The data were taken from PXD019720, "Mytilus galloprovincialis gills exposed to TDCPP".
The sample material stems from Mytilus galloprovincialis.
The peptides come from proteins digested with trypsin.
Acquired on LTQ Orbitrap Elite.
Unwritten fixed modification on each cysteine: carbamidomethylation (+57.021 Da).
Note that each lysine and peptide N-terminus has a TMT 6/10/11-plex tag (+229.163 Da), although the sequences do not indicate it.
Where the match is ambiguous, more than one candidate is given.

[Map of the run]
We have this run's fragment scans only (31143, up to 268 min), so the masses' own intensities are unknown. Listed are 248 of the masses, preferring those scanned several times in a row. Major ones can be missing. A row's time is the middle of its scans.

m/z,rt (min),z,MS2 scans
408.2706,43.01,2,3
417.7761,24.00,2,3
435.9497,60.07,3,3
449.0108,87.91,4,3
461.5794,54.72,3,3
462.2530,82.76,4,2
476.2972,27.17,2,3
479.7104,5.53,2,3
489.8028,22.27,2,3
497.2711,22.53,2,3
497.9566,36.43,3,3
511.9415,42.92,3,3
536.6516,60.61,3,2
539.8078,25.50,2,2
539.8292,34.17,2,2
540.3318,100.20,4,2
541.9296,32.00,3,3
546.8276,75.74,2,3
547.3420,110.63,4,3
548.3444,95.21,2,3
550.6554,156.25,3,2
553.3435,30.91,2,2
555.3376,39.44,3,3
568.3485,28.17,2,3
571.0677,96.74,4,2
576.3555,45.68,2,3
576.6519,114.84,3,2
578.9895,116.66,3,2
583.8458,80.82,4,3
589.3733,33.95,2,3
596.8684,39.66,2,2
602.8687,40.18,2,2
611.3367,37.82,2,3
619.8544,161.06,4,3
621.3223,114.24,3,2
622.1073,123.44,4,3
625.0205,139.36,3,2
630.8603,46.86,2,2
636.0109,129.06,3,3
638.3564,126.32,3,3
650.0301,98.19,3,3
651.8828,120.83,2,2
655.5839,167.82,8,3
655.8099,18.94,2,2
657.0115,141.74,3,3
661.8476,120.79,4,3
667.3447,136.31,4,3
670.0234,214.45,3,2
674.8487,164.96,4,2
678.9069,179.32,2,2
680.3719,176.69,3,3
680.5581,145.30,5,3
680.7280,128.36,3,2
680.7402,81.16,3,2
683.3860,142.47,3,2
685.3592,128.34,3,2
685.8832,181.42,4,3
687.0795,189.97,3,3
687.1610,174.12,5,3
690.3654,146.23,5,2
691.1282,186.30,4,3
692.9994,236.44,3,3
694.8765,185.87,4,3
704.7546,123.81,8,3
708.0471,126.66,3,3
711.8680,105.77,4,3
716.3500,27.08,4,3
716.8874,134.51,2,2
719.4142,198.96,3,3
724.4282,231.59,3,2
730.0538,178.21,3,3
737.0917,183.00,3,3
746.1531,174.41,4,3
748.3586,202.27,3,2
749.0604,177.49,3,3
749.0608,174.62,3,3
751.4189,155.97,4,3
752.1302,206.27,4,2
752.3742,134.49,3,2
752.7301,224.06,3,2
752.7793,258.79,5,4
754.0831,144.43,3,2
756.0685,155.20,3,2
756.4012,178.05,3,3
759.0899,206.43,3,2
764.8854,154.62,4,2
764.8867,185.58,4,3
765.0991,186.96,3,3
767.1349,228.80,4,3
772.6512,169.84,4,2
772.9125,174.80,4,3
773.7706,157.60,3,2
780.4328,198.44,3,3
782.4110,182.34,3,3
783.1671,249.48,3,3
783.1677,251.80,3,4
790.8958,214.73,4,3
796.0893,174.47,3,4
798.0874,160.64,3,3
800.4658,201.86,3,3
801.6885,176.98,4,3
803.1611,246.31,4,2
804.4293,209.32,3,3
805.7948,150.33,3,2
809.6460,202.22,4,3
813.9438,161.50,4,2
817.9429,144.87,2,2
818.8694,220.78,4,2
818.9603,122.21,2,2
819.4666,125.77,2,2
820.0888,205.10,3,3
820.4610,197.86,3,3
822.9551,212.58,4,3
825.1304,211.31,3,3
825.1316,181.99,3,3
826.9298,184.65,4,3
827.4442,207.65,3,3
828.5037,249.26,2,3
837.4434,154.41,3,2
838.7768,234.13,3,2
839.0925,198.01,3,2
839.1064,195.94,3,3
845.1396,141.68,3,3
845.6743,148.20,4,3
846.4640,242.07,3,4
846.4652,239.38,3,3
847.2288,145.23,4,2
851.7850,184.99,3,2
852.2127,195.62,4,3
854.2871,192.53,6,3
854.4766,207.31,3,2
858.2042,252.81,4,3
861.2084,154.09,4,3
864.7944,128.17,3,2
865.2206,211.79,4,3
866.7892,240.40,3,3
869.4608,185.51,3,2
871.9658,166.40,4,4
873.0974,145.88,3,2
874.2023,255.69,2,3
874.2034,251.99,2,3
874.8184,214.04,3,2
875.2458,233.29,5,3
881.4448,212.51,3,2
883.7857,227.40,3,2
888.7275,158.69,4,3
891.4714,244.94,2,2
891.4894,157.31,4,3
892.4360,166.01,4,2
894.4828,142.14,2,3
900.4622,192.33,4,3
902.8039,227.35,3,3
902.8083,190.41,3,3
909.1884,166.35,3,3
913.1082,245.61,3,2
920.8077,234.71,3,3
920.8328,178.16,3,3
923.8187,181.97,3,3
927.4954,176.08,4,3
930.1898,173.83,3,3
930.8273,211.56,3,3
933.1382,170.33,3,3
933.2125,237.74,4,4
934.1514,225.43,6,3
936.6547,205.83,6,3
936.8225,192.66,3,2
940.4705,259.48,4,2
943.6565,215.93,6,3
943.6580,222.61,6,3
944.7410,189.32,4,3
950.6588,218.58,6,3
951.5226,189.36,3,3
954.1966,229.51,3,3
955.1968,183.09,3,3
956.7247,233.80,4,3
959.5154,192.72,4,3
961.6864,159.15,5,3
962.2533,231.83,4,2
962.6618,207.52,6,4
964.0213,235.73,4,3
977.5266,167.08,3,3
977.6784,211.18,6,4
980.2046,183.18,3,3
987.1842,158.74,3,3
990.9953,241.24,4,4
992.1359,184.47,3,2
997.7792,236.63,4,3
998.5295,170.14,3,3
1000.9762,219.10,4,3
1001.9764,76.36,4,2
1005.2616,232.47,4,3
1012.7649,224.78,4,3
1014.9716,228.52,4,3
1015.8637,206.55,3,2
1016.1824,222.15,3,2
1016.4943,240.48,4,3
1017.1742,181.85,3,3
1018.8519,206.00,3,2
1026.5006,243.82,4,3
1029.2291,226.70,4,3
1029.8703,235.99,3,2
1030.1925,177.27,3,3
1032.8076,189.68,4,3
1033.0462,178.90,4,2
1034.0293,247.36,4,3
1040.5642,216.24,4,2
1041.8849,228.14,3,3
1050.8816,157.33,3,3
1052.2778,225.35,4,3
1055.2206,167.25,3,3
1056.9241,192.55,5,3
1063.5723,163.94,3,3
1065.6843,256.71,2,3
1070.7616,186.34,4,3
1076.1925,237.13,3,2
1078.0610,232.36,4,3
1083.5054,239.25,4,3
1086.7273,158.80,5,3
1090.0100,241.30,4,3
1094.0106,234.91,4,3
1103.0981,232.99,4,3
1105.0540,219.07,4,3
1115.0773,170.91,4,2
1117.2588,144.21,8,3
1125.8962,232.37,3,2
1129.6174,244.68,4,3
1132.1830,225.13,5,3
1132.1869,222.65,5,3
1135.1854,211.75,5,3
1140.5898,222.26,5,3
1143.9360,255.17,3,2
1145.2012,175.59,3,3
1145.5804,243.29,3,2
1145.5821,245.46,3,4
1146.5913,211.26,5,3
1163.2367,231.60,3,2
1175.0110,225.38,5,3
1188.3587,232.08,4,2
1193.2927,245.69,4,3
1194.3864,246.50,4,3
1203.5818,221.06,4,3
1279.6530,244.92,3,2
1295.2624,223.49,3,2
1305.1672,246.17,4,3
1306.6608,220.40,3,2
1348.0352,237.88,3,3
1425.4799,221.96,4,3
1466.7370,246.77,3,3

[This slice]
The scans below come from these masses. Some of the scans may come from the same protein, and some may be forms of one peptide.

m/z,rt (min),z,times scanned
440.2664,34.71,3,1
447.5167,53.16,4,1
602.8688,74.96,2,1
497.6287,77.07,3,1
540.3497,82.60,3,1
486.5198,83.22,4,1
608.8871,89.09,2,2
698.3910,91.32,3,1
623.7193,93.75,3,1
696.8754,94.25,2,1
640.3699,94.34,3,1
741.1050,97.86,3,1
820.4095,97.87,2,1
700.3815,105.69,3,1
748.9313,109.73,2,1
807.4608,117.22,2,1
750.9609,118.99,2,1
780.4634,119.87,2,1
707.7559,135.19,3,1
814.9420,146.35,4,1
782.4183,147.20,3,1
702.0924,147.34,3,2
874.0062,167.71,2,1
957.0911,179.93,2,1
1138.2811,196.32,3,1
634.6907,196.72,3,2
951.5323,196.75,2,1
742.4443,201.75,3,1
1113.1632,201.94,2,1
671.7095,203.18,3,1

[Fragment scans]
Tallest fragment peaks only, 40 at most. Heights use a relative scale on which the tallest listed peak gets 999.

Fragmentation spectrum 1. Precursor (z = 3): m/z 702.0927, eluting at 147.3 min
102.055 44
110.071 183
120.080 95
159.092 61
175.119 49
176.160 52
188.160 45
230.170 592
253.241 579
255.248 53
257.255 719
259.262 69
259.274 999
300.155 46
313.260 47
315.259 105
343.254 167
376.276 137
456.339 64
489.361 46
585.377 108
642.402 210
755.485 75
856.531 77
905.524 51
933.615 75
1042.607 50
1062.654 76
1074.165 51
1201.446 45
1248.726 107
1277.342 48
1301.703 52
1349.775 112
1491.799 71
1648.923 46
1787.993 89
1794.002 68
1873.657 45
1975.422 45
Annotated peaks: 102.055 imm E; 159.092 imm W; 230.170 tag ion; 300.155 internal-LEG; 315.259 a1; 343.254 b1; 376.276 y1; 456.339 b2; 585.377 b3; 642.402 b4; 755.485 b5; 856.531 b6; 933.615 y4; 1042.607 b7; 1062.654 y5; 1248.726 y6; 1349.775 y7; 1648.923 y10
Hits:
1. ILEGITWEEAKK (confidence 99%)
From: Adducin (MGAL_10B092214, A0A8B6HF54)

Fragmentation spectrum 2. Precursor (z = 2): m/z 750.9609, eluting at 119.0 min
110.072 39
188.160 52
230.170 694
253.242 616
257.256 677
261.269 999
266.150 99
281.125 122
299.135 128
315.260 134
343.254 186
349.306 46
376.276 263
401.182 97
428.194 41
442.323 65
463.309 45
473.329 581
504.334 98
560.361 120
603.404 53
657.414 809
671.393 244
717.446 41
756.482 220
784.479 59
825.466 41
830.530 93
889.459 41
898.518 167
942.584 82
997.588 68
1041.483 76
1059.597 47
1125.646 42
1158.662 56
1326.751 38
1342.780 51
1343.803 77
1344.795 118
Annotated peaks: 230.170 tag ion; 315.260 a1; 343.254 b1; 376.276 y1; 442.323 b2; 504.334 y2; 603.404 y3; 671.393 b4; 717.446 y4; 756.482 a5; 784.479 b5; 830.530 y5; 898.518 b6; 997.588 b7; 1059.597 y7; 1125.646 b8; 1158.662 y8
Hits:
1. LVNDLNVQK (confidence 99%)
From: Laminin, alpha 3/5 (MGAL_10B077704, A0A8B6G9Q8)

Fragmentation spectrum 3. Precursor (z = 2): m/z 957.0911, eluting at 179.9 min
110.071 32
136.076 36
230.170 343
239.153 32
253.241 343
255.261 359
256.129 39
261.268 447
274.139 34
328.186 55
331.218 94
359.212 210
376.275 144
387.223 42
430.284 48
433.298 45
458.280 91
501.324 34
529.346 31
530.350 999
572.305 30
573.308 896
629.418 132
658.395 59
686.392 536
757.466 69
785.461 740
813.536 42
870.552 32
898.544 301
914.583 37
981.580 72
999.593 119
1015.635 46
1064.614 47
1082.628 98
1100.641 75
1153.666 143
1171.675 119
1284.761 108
Annotated peaks: 230.170 tag ion; 256.129 internal-TTA-H2O; 274.139 internal-TTA; 328.186 internal-VDI; 331.218 a1; 359.212 b1; 376.275 y1; 387.223 internal-ITTA; 430.284 a2; 433.298 y2; 458.280 b2; 530.350 y3; 573.308 b3; 629.418 y4; 658.395 a4; 686.392 b4; 757.466 a5; 785.461 b5; 813.536 y6; 870.552 a6; 898.544 b6; 914.583 y7; 981.580 b7-H2O; 999.593 b7; 1015.635 y8; 1082.628 b8-H2O; 1100.641 b8; 1153.666 b9-H2O; 1171.675 b9; 1284.761 b10
Hits:
1. EVDIVITTALVPGK (confidence 99%)
From: NAD(P) transhydrogenase, mitochondrial (MGAL_10B079845, A0A8B6HSX3)

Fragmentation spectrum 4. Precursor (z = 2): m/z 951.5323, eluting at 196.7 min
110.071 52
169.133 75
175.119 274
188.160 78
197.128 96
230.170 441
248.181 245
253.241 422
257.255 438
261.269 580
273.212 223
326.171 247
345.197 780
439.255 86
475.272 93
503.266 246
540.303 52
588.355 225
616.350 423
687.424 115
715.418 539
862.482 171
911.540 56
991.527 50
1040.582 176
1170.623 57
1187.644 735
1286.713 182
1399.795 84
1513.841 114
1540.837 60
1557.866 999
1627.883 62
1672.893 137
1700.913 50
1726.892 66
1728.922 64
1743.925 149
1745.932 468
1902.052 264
Annotated peaks: 169.133 internal-VP-CO; 175.119 y1; 197.128 internal-VP; 230.170 tag ion; 326.171 internal-PVE; 345.197 b1; 439.255 internal-PVEI; 475.272 a3; 503.266 b3; 540.303 internal-PVEIT; 588.355 a4; 616.350 b4; 687.424 a5; 715.418 b5; 862.482 y7; 911.540 b7; 991.527 y8; 1040.582 b8; 1170.623 y10-NH3; 1187.644 y10; 1286.713 y11; 1399.795 y12; 1540.837 y14-NH3; 1557.866 y14; 1902.052 parent
Hits:
1. N(deam)GTIVPVEITCSLLR (confidence 99%)
From: UMP-CMP kinase (MGAL_10B055101, A0A8B6DMU9)

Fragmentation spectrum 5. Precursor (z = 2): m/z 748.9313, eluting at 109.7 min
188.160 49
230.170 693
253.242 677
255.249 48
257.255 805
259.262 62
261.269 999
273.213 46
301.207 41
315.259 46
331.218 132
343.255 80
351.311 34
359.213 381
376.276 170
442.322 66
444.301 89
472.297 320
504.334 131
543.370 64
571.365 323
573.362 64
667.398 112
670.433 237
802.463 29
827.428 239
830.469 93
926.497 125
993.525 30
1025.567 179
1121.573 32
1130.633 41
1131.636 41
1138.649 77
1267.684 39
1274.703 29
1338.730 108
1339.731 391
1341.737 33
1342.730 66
Annotated peaks: 230.170 tag ion; 331.218 a1; 359.213 b1; 376.276 y1; 444.301 a2; 472.297 b2; 504.334 y2; 543.370 a3; 571.365 b3; 667.398 y3; 670.433 b4; 827.428 y4; 830.469 b5; 926.497 y5; 993.525 b6; 1025.567 y6; 1138.649 y7
Hits:
1. EIVVCYQK (confidence 99%)
From: Annexin (MGAL_10B036315, A0A8B6HKX6)

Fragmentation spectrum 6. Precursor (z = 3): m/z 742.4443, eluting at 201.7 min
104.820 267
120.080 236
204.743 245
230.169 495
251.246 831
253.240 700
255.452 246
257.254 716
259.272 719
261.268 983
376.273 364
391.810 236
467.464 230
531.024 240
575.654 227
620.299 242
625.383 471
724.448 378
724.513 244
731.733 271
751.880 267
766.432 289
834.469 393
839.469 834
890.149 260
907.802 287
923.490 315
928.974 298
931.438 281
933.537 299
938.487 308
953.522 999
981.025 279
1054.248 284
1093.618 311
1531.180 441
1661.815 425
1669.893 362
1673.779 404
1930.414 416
Annotated peaks: 230.169 tag ion; 376.273 y1; 625.383 b5; 724.448 b6; 834.469 y5; 839.469 b7; 933.537 y6; 953.522 b8
Hits:
1. AVPAGVDNLILVSEEIK (confidence 90%)
From: Adducin (MGAL_10B092214, A0A8B6HF54)

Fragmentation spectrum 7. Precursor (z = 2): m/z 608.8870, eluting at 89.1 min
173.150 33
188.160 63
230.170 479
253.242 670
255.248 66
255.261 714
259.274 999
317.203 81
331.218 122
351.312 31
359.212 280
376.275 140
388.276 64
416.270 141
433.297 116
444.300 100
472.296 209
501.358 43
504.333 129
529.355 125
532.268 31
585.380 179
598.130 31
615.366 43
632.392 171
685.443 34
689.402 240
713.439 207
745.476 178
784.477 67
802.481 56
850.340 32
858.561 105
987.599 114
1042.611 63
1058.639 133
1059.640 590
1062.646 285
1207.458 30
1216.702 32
Annotated peaks: 230.170 tag ion; 331.218 a1; 359.212 b1; 376.275 y1; 416.270 y2-NH3; 433.297 y2; 444.300 a2; 472.296 b2; 504.333 y3; 585.380 b3; 615.366 y4-NH3; 632.392 y4; 685.443 a4; 713.439 b4; 745.476 y5; 784.477 b5; 858.561 y6
Hits:
1. EILQAGK (confidence 95%)
From: Obg-like ATPase 1 (MGAL_10B076908, A0A8B6FBK7)

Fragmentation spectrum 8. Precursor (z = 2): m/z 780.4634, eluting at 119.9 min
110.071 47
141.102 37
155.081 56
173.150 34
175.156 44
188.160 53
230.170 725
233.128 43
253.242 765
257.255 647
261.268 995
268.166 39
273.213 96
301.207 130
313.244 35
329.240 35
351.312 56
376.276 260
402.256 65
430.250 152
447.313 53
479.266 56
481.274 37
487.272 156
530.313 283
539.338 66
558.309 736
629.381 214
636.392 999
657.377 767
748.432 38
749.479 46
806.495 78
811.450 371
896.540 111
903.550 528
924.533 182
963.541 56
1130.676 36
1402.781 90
Annotated peaks: 155.081 internal-PG; 230.170 tag ion; 268.166 internal-AVP; 273.213 a1; 301.207 b1; 376.276 y1; 402.256 a2; 430.250 b2; 487.272 b3; 530.313 a4; 539.338 y2; 558.309 b4; 629.381 a5; 636.392 y3; 657.377 b5; 749.479 y4; 806.495 y5; 811.450 b7; 896.540 a8; 903.550 y6; 924.533 b8; 1130.676 y9
Hits:
1. AEGAVPGIPYK (confidence 99%)
From: NAD(P) transhydrogenase, mitochondrial (MGAL_10B079845, A0A8B6HSX3)

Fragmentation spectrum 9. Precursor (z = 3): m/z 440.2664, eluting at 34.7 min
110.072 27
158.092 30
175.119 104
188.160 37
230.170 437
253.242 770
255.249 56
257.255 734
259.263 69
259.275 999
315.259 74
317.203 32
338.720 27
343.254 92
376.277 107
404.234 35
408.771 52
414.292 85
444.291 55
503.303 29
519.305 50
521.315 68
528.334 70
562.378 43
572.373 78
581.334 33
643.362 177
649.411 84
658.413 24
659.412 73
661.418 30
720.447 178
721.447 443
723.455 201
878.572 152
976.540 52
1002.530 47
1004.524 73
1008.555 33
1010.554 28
Annotated peaks: 158.092 y1-NH3; 175.119 y1; 230.170 tag ion; 315.259 a1; 338.720 y4++; 343.254 b1; 414.292 b2; 528.334 b3; 572.373 y3-NH3; 643.362 b4; 976.540 y7
Hits:
1. IANDSGKR (confidence 80%)
2. another sequence or form (confidence 20%)
From: SH3-domain binding protein 2 (MGAL_10B007738, A0A8B6DLQ6), if the peptide is right

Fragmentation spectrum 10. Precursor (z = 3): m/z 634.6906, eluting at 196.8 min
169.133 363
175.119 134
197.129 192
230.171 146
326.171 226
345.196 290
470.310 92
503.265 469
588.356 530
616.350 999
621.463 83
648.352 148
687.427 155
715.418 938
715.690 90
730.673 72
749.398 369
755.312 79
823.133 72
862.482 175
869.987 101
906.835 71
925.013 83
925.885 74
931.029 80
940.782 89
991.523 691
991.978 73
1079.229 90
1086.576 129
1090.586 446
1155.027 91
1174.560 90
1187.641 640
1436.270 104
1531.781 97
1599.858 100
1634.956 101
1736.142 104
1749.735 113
The same neutral mass as scan 4, in a different charge state and at about the same time. The peaks in common include that scan's b1, b3, b4, b5, y1, y7, y8 and y10.
Annotated peaks: 169.133 internal-VP-CO; 175.119 y1; 197.129 internal-VP; 230.171 tag ion; 326.171 internal-PVE; 345.196 b1; 470.310 y4-H2O; 503.265 b3; 588.356 a4; 616.350 b4; 648.352 y5; 687.427 a5; 715.418 b5; 749.398 y6; 862.482 y7; 991.523 y8; 1090.586 y9; 1187.641 y10
Hits:
1. N(deam)GTIVPVEITCSLLR (confidence 99%)
From: UMP-CMP kinase (MGAL_10B055101, A0A8B6DMU9)

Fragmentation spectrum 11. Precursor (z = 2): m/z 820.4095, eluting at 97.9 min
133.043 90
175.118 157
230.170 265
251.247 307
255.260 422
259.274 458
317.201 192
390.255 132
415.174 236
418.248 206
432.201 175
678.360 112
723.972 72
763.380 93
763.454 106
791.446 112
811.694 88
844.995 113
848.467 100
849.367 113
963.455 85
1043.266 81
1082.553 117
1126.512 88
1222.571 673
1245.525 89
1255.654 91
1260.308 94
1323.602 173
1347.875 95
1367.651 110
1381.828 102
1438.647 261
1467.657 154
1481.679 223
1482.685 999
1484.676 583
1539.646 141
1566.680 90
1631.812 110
Annotated peaks: 133.043 imm C(cam); 175.118 y1; 230.170 tag ion; 317.201 b1; 390.255 a2; 415.174 y3-NH3; 418.248 b2; 432.201 y3; 678.360 b4; 763.454 a5; 791.446 b5; 848.467 b6; 849.367 y7; 1222.571 y10; 1323.602 y11
Hits:
1. STPYLGTCVPCR (confidence 95%)
From: Laminin, alpha 3/5 (MGAL_10B077704, A0A8B6G9Q8)

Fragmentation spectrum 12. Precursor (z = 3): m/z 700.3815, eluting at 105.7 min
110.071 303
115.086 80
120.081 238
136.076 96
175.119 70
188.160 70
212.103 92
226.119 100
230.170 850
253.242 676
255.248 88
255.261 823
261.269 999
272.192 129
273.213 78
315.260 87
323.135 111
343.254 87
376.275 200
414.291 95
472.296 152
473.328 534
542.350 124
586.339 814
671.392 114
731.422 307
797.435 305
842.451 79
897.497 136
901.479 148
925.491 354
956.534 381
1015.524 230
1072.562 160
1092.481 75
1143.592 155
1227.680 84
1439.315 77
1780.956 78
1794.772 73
Annotated peaks: 120.081 imm F; 230.170 tag ion; 315.260 a1; 343.254 b1; 376.275 y1; 472.296 b2; 473.328 y2; 586.339 b3; 731.422 y5; 797.435 b5; 842.451 y6-NH3; 897.497 a6; 925.491 b6; 956.534 y7; 1072.562 b7; 1143.592 b8
Hits:
1. IENPNQFAPQGSNPK (confidence 99%)
From: Adducin (MGAL_10B092214, A0A8B6HF54)

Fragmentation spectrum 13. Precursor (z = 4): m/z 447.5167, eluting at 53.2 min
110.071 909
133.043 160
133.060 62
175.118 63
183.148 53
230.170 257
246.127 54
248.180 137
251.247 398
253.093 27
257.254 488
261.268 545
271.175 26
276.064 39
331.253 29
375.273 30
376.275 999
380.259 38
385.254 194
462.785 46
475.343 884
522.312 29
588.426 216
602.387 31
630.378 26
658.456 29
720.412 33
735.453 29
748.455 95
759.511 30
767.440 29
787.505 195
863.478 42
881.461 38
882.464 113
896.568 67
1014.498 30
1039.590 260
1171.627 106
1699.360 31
Annotated peaks: 110.071 imm H; 133.043 imm C(cam); 230.170 tag ion; 253.093 internal-HD; 276.064 internal-DC; 376.275 y1; 385.254 b3-H2O++; 462.785 b4++; 475.343 y2; 588.426 y3; 748.455 y4; 759.511 a3; 787.505 b3; 863.478 y5; 1039.590 b5
Hits:
1. KAEHDCLVK (confidence 99%)
From: Obg-like ATPase 1 (MGAL_10B076908, A0A8B6FBK7)

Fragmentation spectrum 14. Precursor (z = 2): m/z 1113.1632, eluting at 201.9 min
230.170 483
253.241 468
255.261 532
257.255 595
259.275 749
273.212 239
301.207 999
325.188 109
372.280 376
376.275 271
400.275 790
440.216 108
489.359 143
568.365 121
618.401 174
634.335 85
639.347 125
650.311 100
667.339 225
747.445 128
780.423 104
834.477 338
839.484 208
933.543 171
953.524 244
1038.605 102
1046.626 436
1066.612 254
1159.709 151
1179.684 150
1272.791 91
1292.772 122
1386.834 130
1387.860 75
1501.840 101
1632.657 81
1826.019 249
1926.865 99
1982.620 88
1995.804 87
The same neutral mass as scan 6, at another charge and at about the same time. The peaks in common include that scan's b7, b8, y1, y5 and y6.
Annotated peaks: 230.170 tag ion; 273.212 a1; 301.207 b1; 325.188 internal-VPAG; 372.280 a2; 376.275 y1; 400.275 b2; 440.216 internal-PAGVD; 489.359 y2; 568.365 b4; 618.401 y3; 747.445 y4; 834.477 y5; 839.484 b7; 933.543 y6; 953.524 b8; 1038.605 a9; 1046.626 y7; 1066.612 b9; 1159.709 y8; 1179.684 b10; 1272.791 y9; 1292.772 b11; 1386.834 y10
Hits:
1. AVPAGVDNLILVSEEIK (confidence 99%)
From: Adducin (MGAL_10B092214, A0A8B6HF54)

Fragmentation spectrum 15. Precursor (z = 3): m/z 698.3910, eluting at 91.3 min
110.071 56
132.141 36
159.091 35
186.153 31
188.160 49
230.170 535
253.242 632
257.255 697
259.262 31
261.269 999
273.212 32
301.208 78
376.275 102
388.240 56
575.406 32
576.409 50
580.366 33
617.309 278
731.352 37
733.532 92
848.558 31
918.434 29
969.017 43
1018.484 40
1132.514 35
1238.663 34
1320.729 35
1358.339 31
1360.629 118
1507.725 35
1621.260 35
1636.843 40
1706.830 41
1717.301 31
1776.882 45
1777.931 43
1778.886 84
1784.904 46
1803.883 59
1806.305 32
Annotated peaks: 159.091 imm W; 230.170 tag ion; 273.212 a1; 301.208 b1; 376.275 y1; 388.240 b2; 617.309 b5; 733.532 y2; 848.558 y3; 1018.484 b9; 1132.514 b10; 1360.629 b12
Hits:
1. ASGGDWGGTNIDKK (confidence 99%)
From: Uncharacterized protein (MGAL_10B047674, A0A8B6BUC6)

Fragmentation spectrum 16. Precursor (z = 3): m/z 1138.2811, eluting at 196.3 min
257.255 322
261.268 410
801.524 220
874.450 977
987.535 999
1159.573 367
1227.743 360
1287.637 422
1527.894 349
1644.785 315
Annotated peaks: 801.524 b3; 874.450 y8; 987.535 y9; 1159.573 y11; 1227.743 b7; 1287.637 y12; 1527.894 b10
Hits:
1. VKDLNAQVSNELNEIQGDLPFGNVGQR (confidence 90%)
From: Laminin, alpha 3/5 (MGAL_10B077704, A0A8B6G9Q8)

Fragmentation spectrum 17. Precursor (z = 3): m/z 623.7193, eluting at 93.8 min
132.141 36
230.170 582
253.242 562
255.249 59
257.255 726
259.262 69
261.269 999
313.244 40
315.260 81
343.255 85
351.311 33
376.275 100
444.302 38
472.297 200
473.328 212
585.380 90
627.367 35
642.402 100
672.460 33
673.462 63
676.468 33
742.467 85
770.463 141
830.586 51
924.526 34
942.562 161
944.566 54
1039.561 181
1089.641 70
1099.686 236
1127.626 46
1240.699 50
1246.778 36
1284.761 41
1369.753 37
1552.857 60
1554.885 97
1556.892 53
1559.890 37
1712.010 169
Annotated peaks: 230.170 tag ion; 315.260 a1; 343.255 b1; 376.275 y1; 444.302 a2; 472.297 b2; 473.328 y2; 585.380 b3; 627.367 internal-PGDK; 642.402 b4; 742.467 a5; 770.463 b5; 830.586 y3; 924.526 b7; 1039.561 b8; 1099.686 y6; 1284.761 y8
Hits:
1. IEIGQPGDKPK (confidence 99%)
From: STE20-like kinase (MGAL_10B065022, A0A8B6CCH4)

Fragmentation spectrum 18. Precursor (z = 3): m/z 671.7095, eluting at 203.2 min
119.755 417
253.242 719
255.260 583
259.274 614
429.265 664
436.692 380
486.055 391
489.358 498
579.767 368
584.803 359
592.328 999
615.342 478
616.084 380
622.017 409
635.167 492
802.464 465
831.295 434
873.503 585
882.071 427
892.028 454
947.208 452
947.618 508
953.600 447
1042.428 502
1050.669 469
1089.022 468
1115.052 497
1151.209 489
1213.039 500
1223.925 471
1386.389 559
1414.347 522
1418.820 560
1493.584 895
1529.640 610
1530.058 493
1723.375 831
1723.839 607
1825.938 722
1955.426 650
Annotated peaks: 429.265 b2; 489.358 y2; 592.328 b3; 802.464 b5; 873.503 b6
Hits:
1. AQYPIAEMVEYLK (confidence 90%)
From: NAD(P) transhydrogenase, mitochondrial (MGAL_10B079845, A0A8B6HSX3)

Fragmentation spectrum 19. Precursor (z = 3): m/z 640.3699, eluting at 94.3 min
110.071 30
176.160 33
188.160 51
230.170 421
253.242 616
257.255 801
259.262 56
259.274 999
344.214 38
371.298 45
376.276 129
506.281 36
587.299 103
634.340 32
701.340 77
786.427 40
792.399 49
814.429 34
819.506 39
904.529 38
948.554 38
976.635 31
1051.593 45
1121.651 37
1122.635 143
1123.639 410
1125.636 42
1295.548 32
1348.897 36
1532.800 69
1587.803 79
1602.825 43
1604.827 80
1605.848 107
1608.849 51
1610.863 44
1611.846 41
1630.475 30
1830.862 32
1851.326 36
Annotated peaks: 230.170 tag ion; 344.214 b1; 376.276 y1; 587.299 b3; 701.340 b4; 786.427 a5; 814.429 b5; 976.635 y4
Hits:
1. NQDNLEGWKK (confidence 90%)
From: UMP-CMP kinase (MGAL_10B055101, A0A8B6DMU9)

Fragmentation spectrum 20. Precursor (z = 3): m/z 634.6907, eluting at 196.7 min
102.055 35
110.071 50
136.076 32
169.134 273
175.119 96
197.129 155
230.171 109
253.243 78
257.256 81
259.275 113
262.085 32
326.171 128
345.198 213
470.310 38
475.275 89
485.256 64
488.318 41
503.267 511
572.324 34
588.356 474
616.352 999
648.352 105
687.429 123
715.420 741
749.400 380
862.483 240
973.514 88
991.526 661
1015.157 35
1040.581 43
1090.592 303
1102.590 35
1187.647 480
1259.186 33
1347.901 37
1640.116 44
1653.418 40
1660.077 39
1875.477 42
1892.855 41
The same neutral mass as scan 4, in a different charge state and at about the same time. Recurring here: scan 4's b3, b4, b5, b8, y1, y7, y8 and y10.
Annotated peaks: 102.055 imm E; 169.134 internal-VP-CO; 175.119 y1; 197.129 internal-VP; 230.171 tag ion; 262.085 internal-TC; 326.171 internal-PVE; 345.198 b1; 470.310 y4-H2O; 475.275 a3; 485.256 b3-H2O; 488.318 y4; 503.267 b3; 588.356 a4; 616.352 b4; 648.352 y5; 687.429 a5; 715.420 b5; 749.400 y6; 862.483 y7; 973.514 y8-H2O; 991.526 y8; 1040.581 b8; 1090.592 y9; 1187.647 y10
Hits:
1. N(deam)GTIVPVEITCSLLR (confidence 99%)
From: UMP-CMP kinase (MGAL_10B055101, A0A8B6DMU9)

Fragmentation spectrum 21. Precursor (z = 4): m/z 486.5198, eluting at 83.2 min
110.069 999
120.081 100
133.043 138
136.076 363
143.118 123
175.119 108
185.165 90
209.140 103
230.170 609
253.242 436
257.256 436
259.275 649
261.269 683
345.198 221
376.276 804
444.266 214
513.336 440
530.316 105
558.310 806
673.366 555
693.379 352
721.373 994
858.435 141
Annotated peaks: 110.069 imm H; 133.043 imm C(cam); 136.076 imm Y; 230.170 tag ion; 345.198 b1; 376.276 y1; 444.266 b2; 513.336 y2; 530.316 a3; 558.310 b3; 673.366 y3; 693.379 y9++; 721.373 b4; 858.435 b5
Hits:
1. DVNYHVITVCHK (confidence 99%)
From: Tyrosine-protein kinase (MGAL_10B023883, A0A8B6DJV8)

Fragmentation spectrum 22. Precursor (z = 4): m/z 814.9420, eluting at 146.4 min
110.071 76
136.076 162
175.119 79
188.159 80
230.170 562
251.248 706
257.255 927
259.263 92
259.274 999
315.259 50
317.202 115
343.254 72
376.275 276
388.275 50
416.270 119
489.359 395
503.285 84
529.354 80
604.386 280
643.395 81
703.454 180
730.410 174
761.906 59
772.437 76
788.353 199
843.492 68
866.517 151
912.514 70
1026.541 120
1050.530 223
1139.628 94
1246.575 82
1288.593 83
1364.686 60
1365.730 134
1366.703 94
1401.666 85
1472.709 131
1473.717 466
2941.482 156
Annotated peaks: 136.076 imm Y; 230.170 tag ion; 317.202 b1; 376.275 y1; 388.275 a2; 416.270 b2; 489.359 y2; 529.354 b3; 604.386 y3; 643.395 b4; 703.454 y4; 761.906 b9++; 772.437 b5; 866.517 y5; 1026.541 y6; 1050.530 b7; 1139.628 y7; 1365.730 y9
Hits:
1. SVLNEYDKDNRVPEICYVDLK (confidence 99%)
From: Thioredoxin domain-containing protein (MGAL_10B068796, A0A8B6HM16)

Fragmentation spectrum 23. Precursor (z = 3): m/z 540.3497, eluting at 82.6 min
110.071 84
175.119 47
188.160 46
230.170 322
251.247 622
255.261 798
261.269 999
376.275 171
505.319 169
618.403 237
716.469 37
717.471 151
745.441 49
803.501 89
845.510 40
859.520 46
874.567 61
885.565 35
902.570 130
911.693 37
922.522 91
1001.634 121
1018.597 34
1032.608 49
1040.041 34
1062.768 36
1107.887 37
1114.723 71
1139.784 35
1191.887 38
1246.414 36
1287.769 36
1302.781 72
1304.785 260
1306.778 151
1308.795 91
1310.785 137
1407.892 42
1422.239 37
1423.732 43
Annotated peaks: 230.170 tag ion; 376.275 y1; 505.319 y2; 618.403 y3; 716.469 b2; 717.471 y4; 803.501 b3; 885.565 y6-H2O; 902.570 b4; 1001.634 b5; 1032.608 y7; 1114.723 b6
Hits:
1. KESVVIEK (confidence 99%)
From: STE20-like kinase (MGAL_10B065022, A0A8B6CCH4)

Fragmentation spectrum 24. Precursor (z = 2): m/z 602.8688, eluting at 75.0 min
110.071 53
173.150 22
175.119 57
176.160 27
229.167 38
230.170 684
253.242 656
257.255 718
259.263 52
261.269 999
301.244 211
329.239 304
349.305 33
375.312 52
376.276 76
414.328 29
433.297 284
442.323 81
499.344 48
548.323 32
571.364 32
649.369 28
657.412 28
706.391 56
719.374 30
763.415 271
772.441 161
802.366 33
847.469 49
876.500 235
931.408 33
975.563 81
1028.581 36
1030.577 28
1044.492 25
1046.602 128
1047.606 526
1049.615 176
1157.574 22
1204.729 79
Annotated peaks: 230.170 tag ion; 301.244 a1; 329.239 b1; 376.276 y1; 414.328 a2; 433.297 y2; 442.323 b2; 499.344 b3; 548.323 y3; 649.369 y4; 657.412 b5; 706.391 y5; 763.415 y6; 772.441 b6; 876.500 y7; 1204.729 parent
Hits:
1. VIGGTDGK (confidence 99%)
From: Laminin, alpha 3/5 (MGAL_10B077704, A0A8B6G9Q8)

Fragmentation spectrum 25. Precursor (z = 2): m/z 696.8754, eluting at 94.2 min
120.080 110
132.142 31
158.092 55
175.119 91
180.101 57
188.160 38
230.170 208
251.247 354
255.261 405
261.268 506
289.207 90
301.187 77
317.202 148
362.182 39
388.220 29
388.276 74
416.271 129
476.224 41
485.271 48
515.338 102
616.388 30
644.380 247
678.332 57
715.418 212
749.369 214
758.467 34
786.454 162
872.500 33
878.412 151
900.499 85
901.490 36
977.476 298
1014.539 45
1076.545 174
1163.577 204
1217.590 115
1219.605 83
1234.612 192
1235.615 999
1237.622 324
Annotated peaks: 120.080 imm F; 158.092 y1-NH3; 175.119 y1; 230.170 tag ion; 289.207 a1; 317.202 b1; 362.182 y3-NH3; 388.276 a2; 416.271 b2; 476.224 y4-NH3; 515.338 b3; 616.388 a4; 644.380 b4; 678.332 y6; 715.418 b5; 749.369 y7; 786.454 b6; 872.500 a7; 878.412 y8; 900.499 b7; 977.476 y9; 1014.539 b8; 1076.545 y10
Hits:
1. SVVEAANNFGR (confidence 99%)
From: NAD(P) transhydrogenase, mitochondrial (MGAL_10B079845, A0A8B6HSX3)

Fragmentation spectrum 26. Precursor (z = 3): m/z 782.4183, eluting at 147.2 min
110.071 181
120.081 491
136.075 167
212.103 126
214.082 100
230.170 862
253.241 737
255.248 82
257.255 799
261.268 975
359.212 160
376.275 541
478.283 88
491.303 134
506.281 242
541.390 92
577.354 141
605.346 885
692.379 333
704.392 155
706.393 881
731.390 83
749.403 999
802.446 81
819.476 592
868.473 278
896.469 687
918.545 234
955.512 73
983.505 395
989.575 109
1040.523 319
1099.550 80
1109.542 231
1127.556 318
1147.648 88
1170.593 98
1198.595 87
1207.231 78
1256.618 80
Annotated peaks: 120.081 imm F; 230.170 tag ion; 359.212 b1; 376.275 y1; 478.283 a2; 491.303 y2; 506.281 b2; 577.354 a3; 605.346 b3; 692.379 b4; 706.393 y4; 731.390 b5-H2O; 749.403 b5; 802.446 y5-NH3; 819.476 y5; 868.473 a6; 896.469 b6; 918.545 y6; 955.512 a7; 983.505 b7; 989.575 y7; 1040.523 b8; 1109.542 b9-H2O; 1127.556 b9; 1147.648 y9; 1170.593 a10; 1198.595 b10
Hits:
1. EFVSGFSGSAGTAVITNDK (confidence 99%)
From: Xaa-Pro aminopeptidase (MGAL_10B018740, A0A8B6CGA1)

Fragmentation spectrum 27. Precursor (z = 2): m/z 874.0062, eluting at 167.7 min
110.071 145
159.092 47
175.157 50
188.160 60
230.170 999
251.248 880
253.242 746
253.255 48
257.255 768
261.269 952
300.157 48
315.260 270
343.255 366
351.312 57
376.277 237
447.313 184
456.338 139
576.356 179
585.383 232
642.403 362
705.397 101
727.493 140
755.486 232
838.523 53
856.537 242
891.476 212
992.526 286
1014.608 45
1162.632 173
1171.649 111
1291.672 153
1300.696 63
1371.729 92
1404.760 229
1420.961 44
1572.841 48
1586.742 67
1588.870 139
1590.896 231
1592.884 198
Compared with scan 1, this peptide measures about 357.26 Da lighter. The peaks in common include that scan's b1, b2, b3, b4, b5, b6 and y1. Shifted by that mass: scan 1's y4 to 576.356 (y3 here), y5 to 705.397 (y4 here), y6 to 891.476 (y5 here), y7 to 992.526 (y6 here), y10 to 1291.672 (y9 here).
Annotated peaks: 159.092 imm W; 230.170 tag ion; 300.157 internal-LEG; 315.260 a1; 343.255 b1; 376.277 y1; 447.313 y2; 456.338 b2; 576.356 y3; 585.383 b3; 642.403 b4; 705.397 y4; 727.493 a5; 755.486 b5; 838.523 b6-H2O; 856.537 b6; 891.476 y5; 992.526 y6; 1162.632 y8; 1171.649 b8; 1291.672 y9; 1300.696 b9; 1371.729 b10; 1404.760 y10
Hits:
1. ILEGITWEEAK (confidence 99%)
From: Adducin (MGAL_10B092214, A0A8B6HF54)

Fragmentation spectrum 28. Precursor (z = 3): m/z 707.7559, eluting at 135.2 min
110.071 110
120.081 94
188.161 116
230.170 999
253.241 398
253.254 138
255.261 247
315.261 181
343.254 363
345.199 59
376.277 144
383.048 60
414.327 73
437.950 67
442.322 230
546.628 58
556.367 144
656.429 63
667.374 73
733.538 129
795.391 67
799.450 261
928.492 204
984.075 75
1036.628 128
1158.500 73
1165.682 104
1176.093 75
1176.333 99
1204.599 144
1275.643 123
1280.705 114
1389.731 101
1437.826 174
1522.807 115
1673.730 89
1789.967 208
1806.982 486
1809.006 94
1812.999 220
Annotated peaks: 120.081 imm F; 230.170 tag ion; 315.261 a1; 343.254 b1; 376.277 y1; 414.327 a2; 442.322 b2; 556.367 b3; 733.538 y2; 799.450 b5; 928.492 b6; 1204.599 b8; 1275.643 b9; 1437.826 y8
Hits:
1. LVNQDEFEALKK (confidence 99%)
From: Thioredoxin (MGAL_10B075704, A0A8B6HLR6)

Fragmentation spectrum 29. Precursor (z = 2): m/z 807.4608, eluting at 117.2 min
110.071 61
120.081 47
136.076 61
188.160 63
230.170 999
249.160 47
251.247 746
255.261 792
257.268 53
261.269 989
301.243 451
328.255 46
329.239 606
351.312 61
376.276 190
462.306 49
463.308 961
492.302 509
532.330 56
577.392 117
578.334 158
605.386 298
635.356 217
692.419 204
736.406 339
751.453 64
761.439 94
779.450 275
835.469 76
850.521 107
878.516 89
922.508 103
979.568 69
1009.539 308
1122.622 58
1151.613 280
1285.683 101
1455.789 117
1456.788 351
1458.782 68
Annotated peaks: 136.076 imm Y; 230.170 tag ion; 301.243 a1; 329.239 b1; 376.276 y1; 463.308 y2; 492.302 b2; 577.392 a3; 578.334 y3; 605.386 b3; 635.356 y4; 692.419 b4; 736.406 y5; 751.453 a5; 761.439 b5-H2O; 779.450 b5; 835.469 y6; 850.521 a6; 878.516 b6; 922.508 y7; 979.568 b7; 1009.539 y8; 1122.622 y9; 1151.613 b9; 1285.683 y10
Hits:
1. VYISSVTGN(deam)SK (confidence 99%)
From: SH3 domain-binding glutamic acid-rich protein (MGAL_10B067948, A0A8B6E8T3)

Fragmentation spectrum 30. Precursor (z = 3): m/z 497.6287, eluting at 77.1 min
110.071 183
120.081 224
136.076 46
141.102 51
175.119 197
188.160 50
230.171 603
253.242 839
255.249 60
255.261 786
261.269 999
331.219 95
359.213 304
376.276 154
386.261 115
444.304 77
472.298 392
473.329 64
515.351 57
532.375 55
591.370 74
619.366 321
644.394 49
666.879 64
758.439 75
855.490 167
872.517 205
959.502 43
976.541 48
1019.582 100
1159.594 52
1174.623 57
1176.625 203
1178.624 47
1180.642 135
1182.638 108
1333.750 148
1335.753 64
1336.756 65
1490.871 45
Annotated peaks: 120.081 imm F; 175.119 y1; 230.171 tag ion; 359.213 b1; 444.304 a2; 472.298 b2; 515.351 y2-NH3; 532.375 y2; 591.370 a3; 619.366 b3; 644.394 y3-NH3; 758.439 y4-NH3; 855.490 y5-NH3; 872.517 y5; 959.502 b6; 1019.582 y6; 1490.871 parent
Hits:
1. EIFPNEKR (confidence 99%)
From: NAD(P) transhydrogenase, mitochondrial (MGAL_10B079845, A0A8B6HSX3)

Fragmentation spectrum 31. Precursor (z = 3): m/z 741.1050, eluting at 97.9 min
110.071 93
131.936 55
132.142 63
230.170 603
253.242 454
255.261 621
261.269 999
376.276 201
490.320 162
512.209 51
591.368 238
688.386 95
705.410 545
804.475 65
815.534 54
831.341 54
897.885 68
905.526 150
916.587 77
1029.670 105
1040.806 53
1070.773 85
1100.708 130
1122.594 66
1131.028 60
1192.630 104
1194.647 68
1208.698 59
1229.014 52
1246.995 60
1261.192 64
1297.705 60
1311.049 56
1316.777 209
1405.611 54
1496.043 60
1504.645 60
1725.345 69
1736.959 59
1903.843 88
Annotated peaks: 230.170 tag ion; 376.276 y1; 490.320 y2; 591.368 y3; 688.386 y4-NH3; 705.410 y4; 804.475 y5; 815.534 b3; 905.526 y6; 916.587 b4; 1029.670 b5; 1100.708 b6; 1192.630 y9; 1316.777 b8
Hits:
1. KVETLATDTVNTNK (confidence 99%)
From: Laminin, alpha 3/5 (MGAL_10B077704, A0A8B6G9Q8)

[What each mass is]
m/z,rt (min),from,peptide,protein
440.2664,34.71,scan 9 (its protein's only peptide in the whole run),IANDSGKR (uncertain),"SH3-domain binding protein 2 (A0A8B6DLQ6), if the peptide is right (rests on one peptide)"
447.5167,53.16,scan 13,KAEHDCLVK,Obg-like ATPase 1 (A0A8B6FBK7)
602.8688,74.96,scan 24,VIGGTDGK,"Laminin, alpha 3/5 (A0A8B6G9Q8)"
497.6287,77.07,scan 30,EIFPNEKR,"NAD(P) transhydrogenase, mitochondrial (A0A8B6HSX3)"
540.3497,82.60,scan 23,KESVVIEK,STE20-like kinase (A0A8B6CCH4)
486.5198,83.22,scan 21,DVNYHVITVCHK,Tyrosine-protein kinase (A0A8B6DJV8)
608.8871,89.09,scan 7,EILQAGK,Obg-like ATPase 1 (A0A8B6FBK7)
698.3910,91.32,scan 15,ASGGDWGGTNIDKK,Uncharacterized protein (A0A8B6BUC6)
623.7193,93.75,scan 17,IEIGQPGDKPK,STE20-like kinase (A0A8B6CCH4)
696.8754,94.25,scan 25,SVVEAANNFGR,"NAD(P) transhydrogenase, mitochondrial (A0A8B6HSX3)"
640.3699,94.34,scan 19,NQDNLEGWKK,UMP-CMP kinase (A0A8B6DMU9)
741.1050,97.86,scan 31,KVETLATDTVNTNK,"Laminin, alpha 3/5 (A0A8B6G9Q8)"
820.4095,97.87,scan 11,STPYLGTCVPCR,"Laminin, alpha 3/5 (A0A8B6G9Q8)"
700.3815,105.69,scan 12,IENPNQFAPQGSNPK,Adducin (A0A8B6HF54)
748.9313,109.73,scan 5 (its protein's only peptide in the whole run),EIVVCYQK,Annexin (A0A8B6HKX6) (rests on one peptide)
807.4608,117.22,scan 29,VYISSVTGN(deam)SK,SH3 domain-binding glutamic acid-rich protein (A0A8B6E8T3)
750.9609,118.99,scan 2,LVNDLNVQK,"Laminin, alpha 3/5 (A0A8B6G9Q8)"
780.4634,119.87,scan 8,AEGAVPGIPYK,"NAD(P) transhydrogenase, mitochondrial (A0A8B6HSX3)"
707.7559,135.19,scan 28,LVNQDEFEALKK,Thioredoxin (A0A8B6HLR6)
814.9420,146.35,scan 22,SVLNEYDKDNRVPEICYVDLK,Thioredoxin domain-containing protein (A0A8B6HM16)
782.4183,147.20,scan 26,EFVSGFSGSAGTAVITNDK,Xaa-Pro aminopeptidase (A0A8B6CGA1)
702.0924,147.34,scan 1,ILEGITWEEAKK,Adducin (A0A8B6HF54)
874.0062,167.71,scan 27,ILEGITWEEAK,Adducin (A0A8B6HF54)
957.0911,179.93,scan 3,EVDIVITTALVPGK,"NAD(P) transhydrogenase, mitochondrial (A0A8B6HSX3)"
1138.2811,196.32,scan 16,VKDLNAQVSNELNEIQGDLPFGNVGQR,"Laminin, alpha 3/5 (A0A8B6G9Q8)"
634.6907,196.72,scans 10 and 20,N(deam)GTIVPVEITCSLLR,UMP-CMP kinase (A0A8B6DMU9)
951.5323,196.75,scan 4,N(deam)GTIVPVEITCSLLR,UMP-CMP kinase (A0A8B6DMU9)
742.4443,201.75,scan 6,AVPAGVDNLILVSEEIK,Adducin (A0A8B6HF54)
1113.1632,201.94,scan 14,AVPAGVDNLILVSEEIK,Adducin (A0A8B6HF54)
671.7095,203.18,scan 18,AQYPIAEMVEYLK,"NAD(P) transhydrogenase, mitochondrial (A0A8B6HSX3)"

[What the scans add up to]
- Scans 1, 6, 12, 14 and 27: 4 peptides of Adducin (MGAL_10B092214, A0A8B6HF54). These scans cover residues 317-333, 482-496 and 522-533 of its 956 residues.
- Scans 2, 11, 16, 24 and 31: 5 peptides of Laminin, alpha 3/5 (MGAL_10B077704, A0A8B6G9Q8). These scans cover residues 1312-1319, 1808-1819, 2544-2570, 2605-2618 and 2640-2648 of its 3651 residues.
- Scans 3, 8, 18, 25 and 30: 5 peptides of NAD(P) transhydrogenase, mitochondrial (MGAL_10B079845, A0A8B6HSX3). These scans cover residues 40-50, 59-66, 192-202, 302-315 and 921-933 of its 1068 residues.
- Scans 4, 10, 19 and 20: 2 peptides of UMP-CMP kinase (MGAL_10B055101, A0A8B6DMU9). These scans cover residues 60-74 and 94-103 of its 194 residues.
- Scans 7 and 13: 2 peptides of Obg-like ATPase 1 (MGAL_10B076908, A0A8B6FBK7). These scans cover residues 146-154 and 157-163 of its 362 residues.
- Scans 17 and 23: 2 peptides of STE20-like kinase (MGAL_10B065022, A0A8B6CCH4). These scans cover residues 382-389 and 637-647 of its 1271 residues.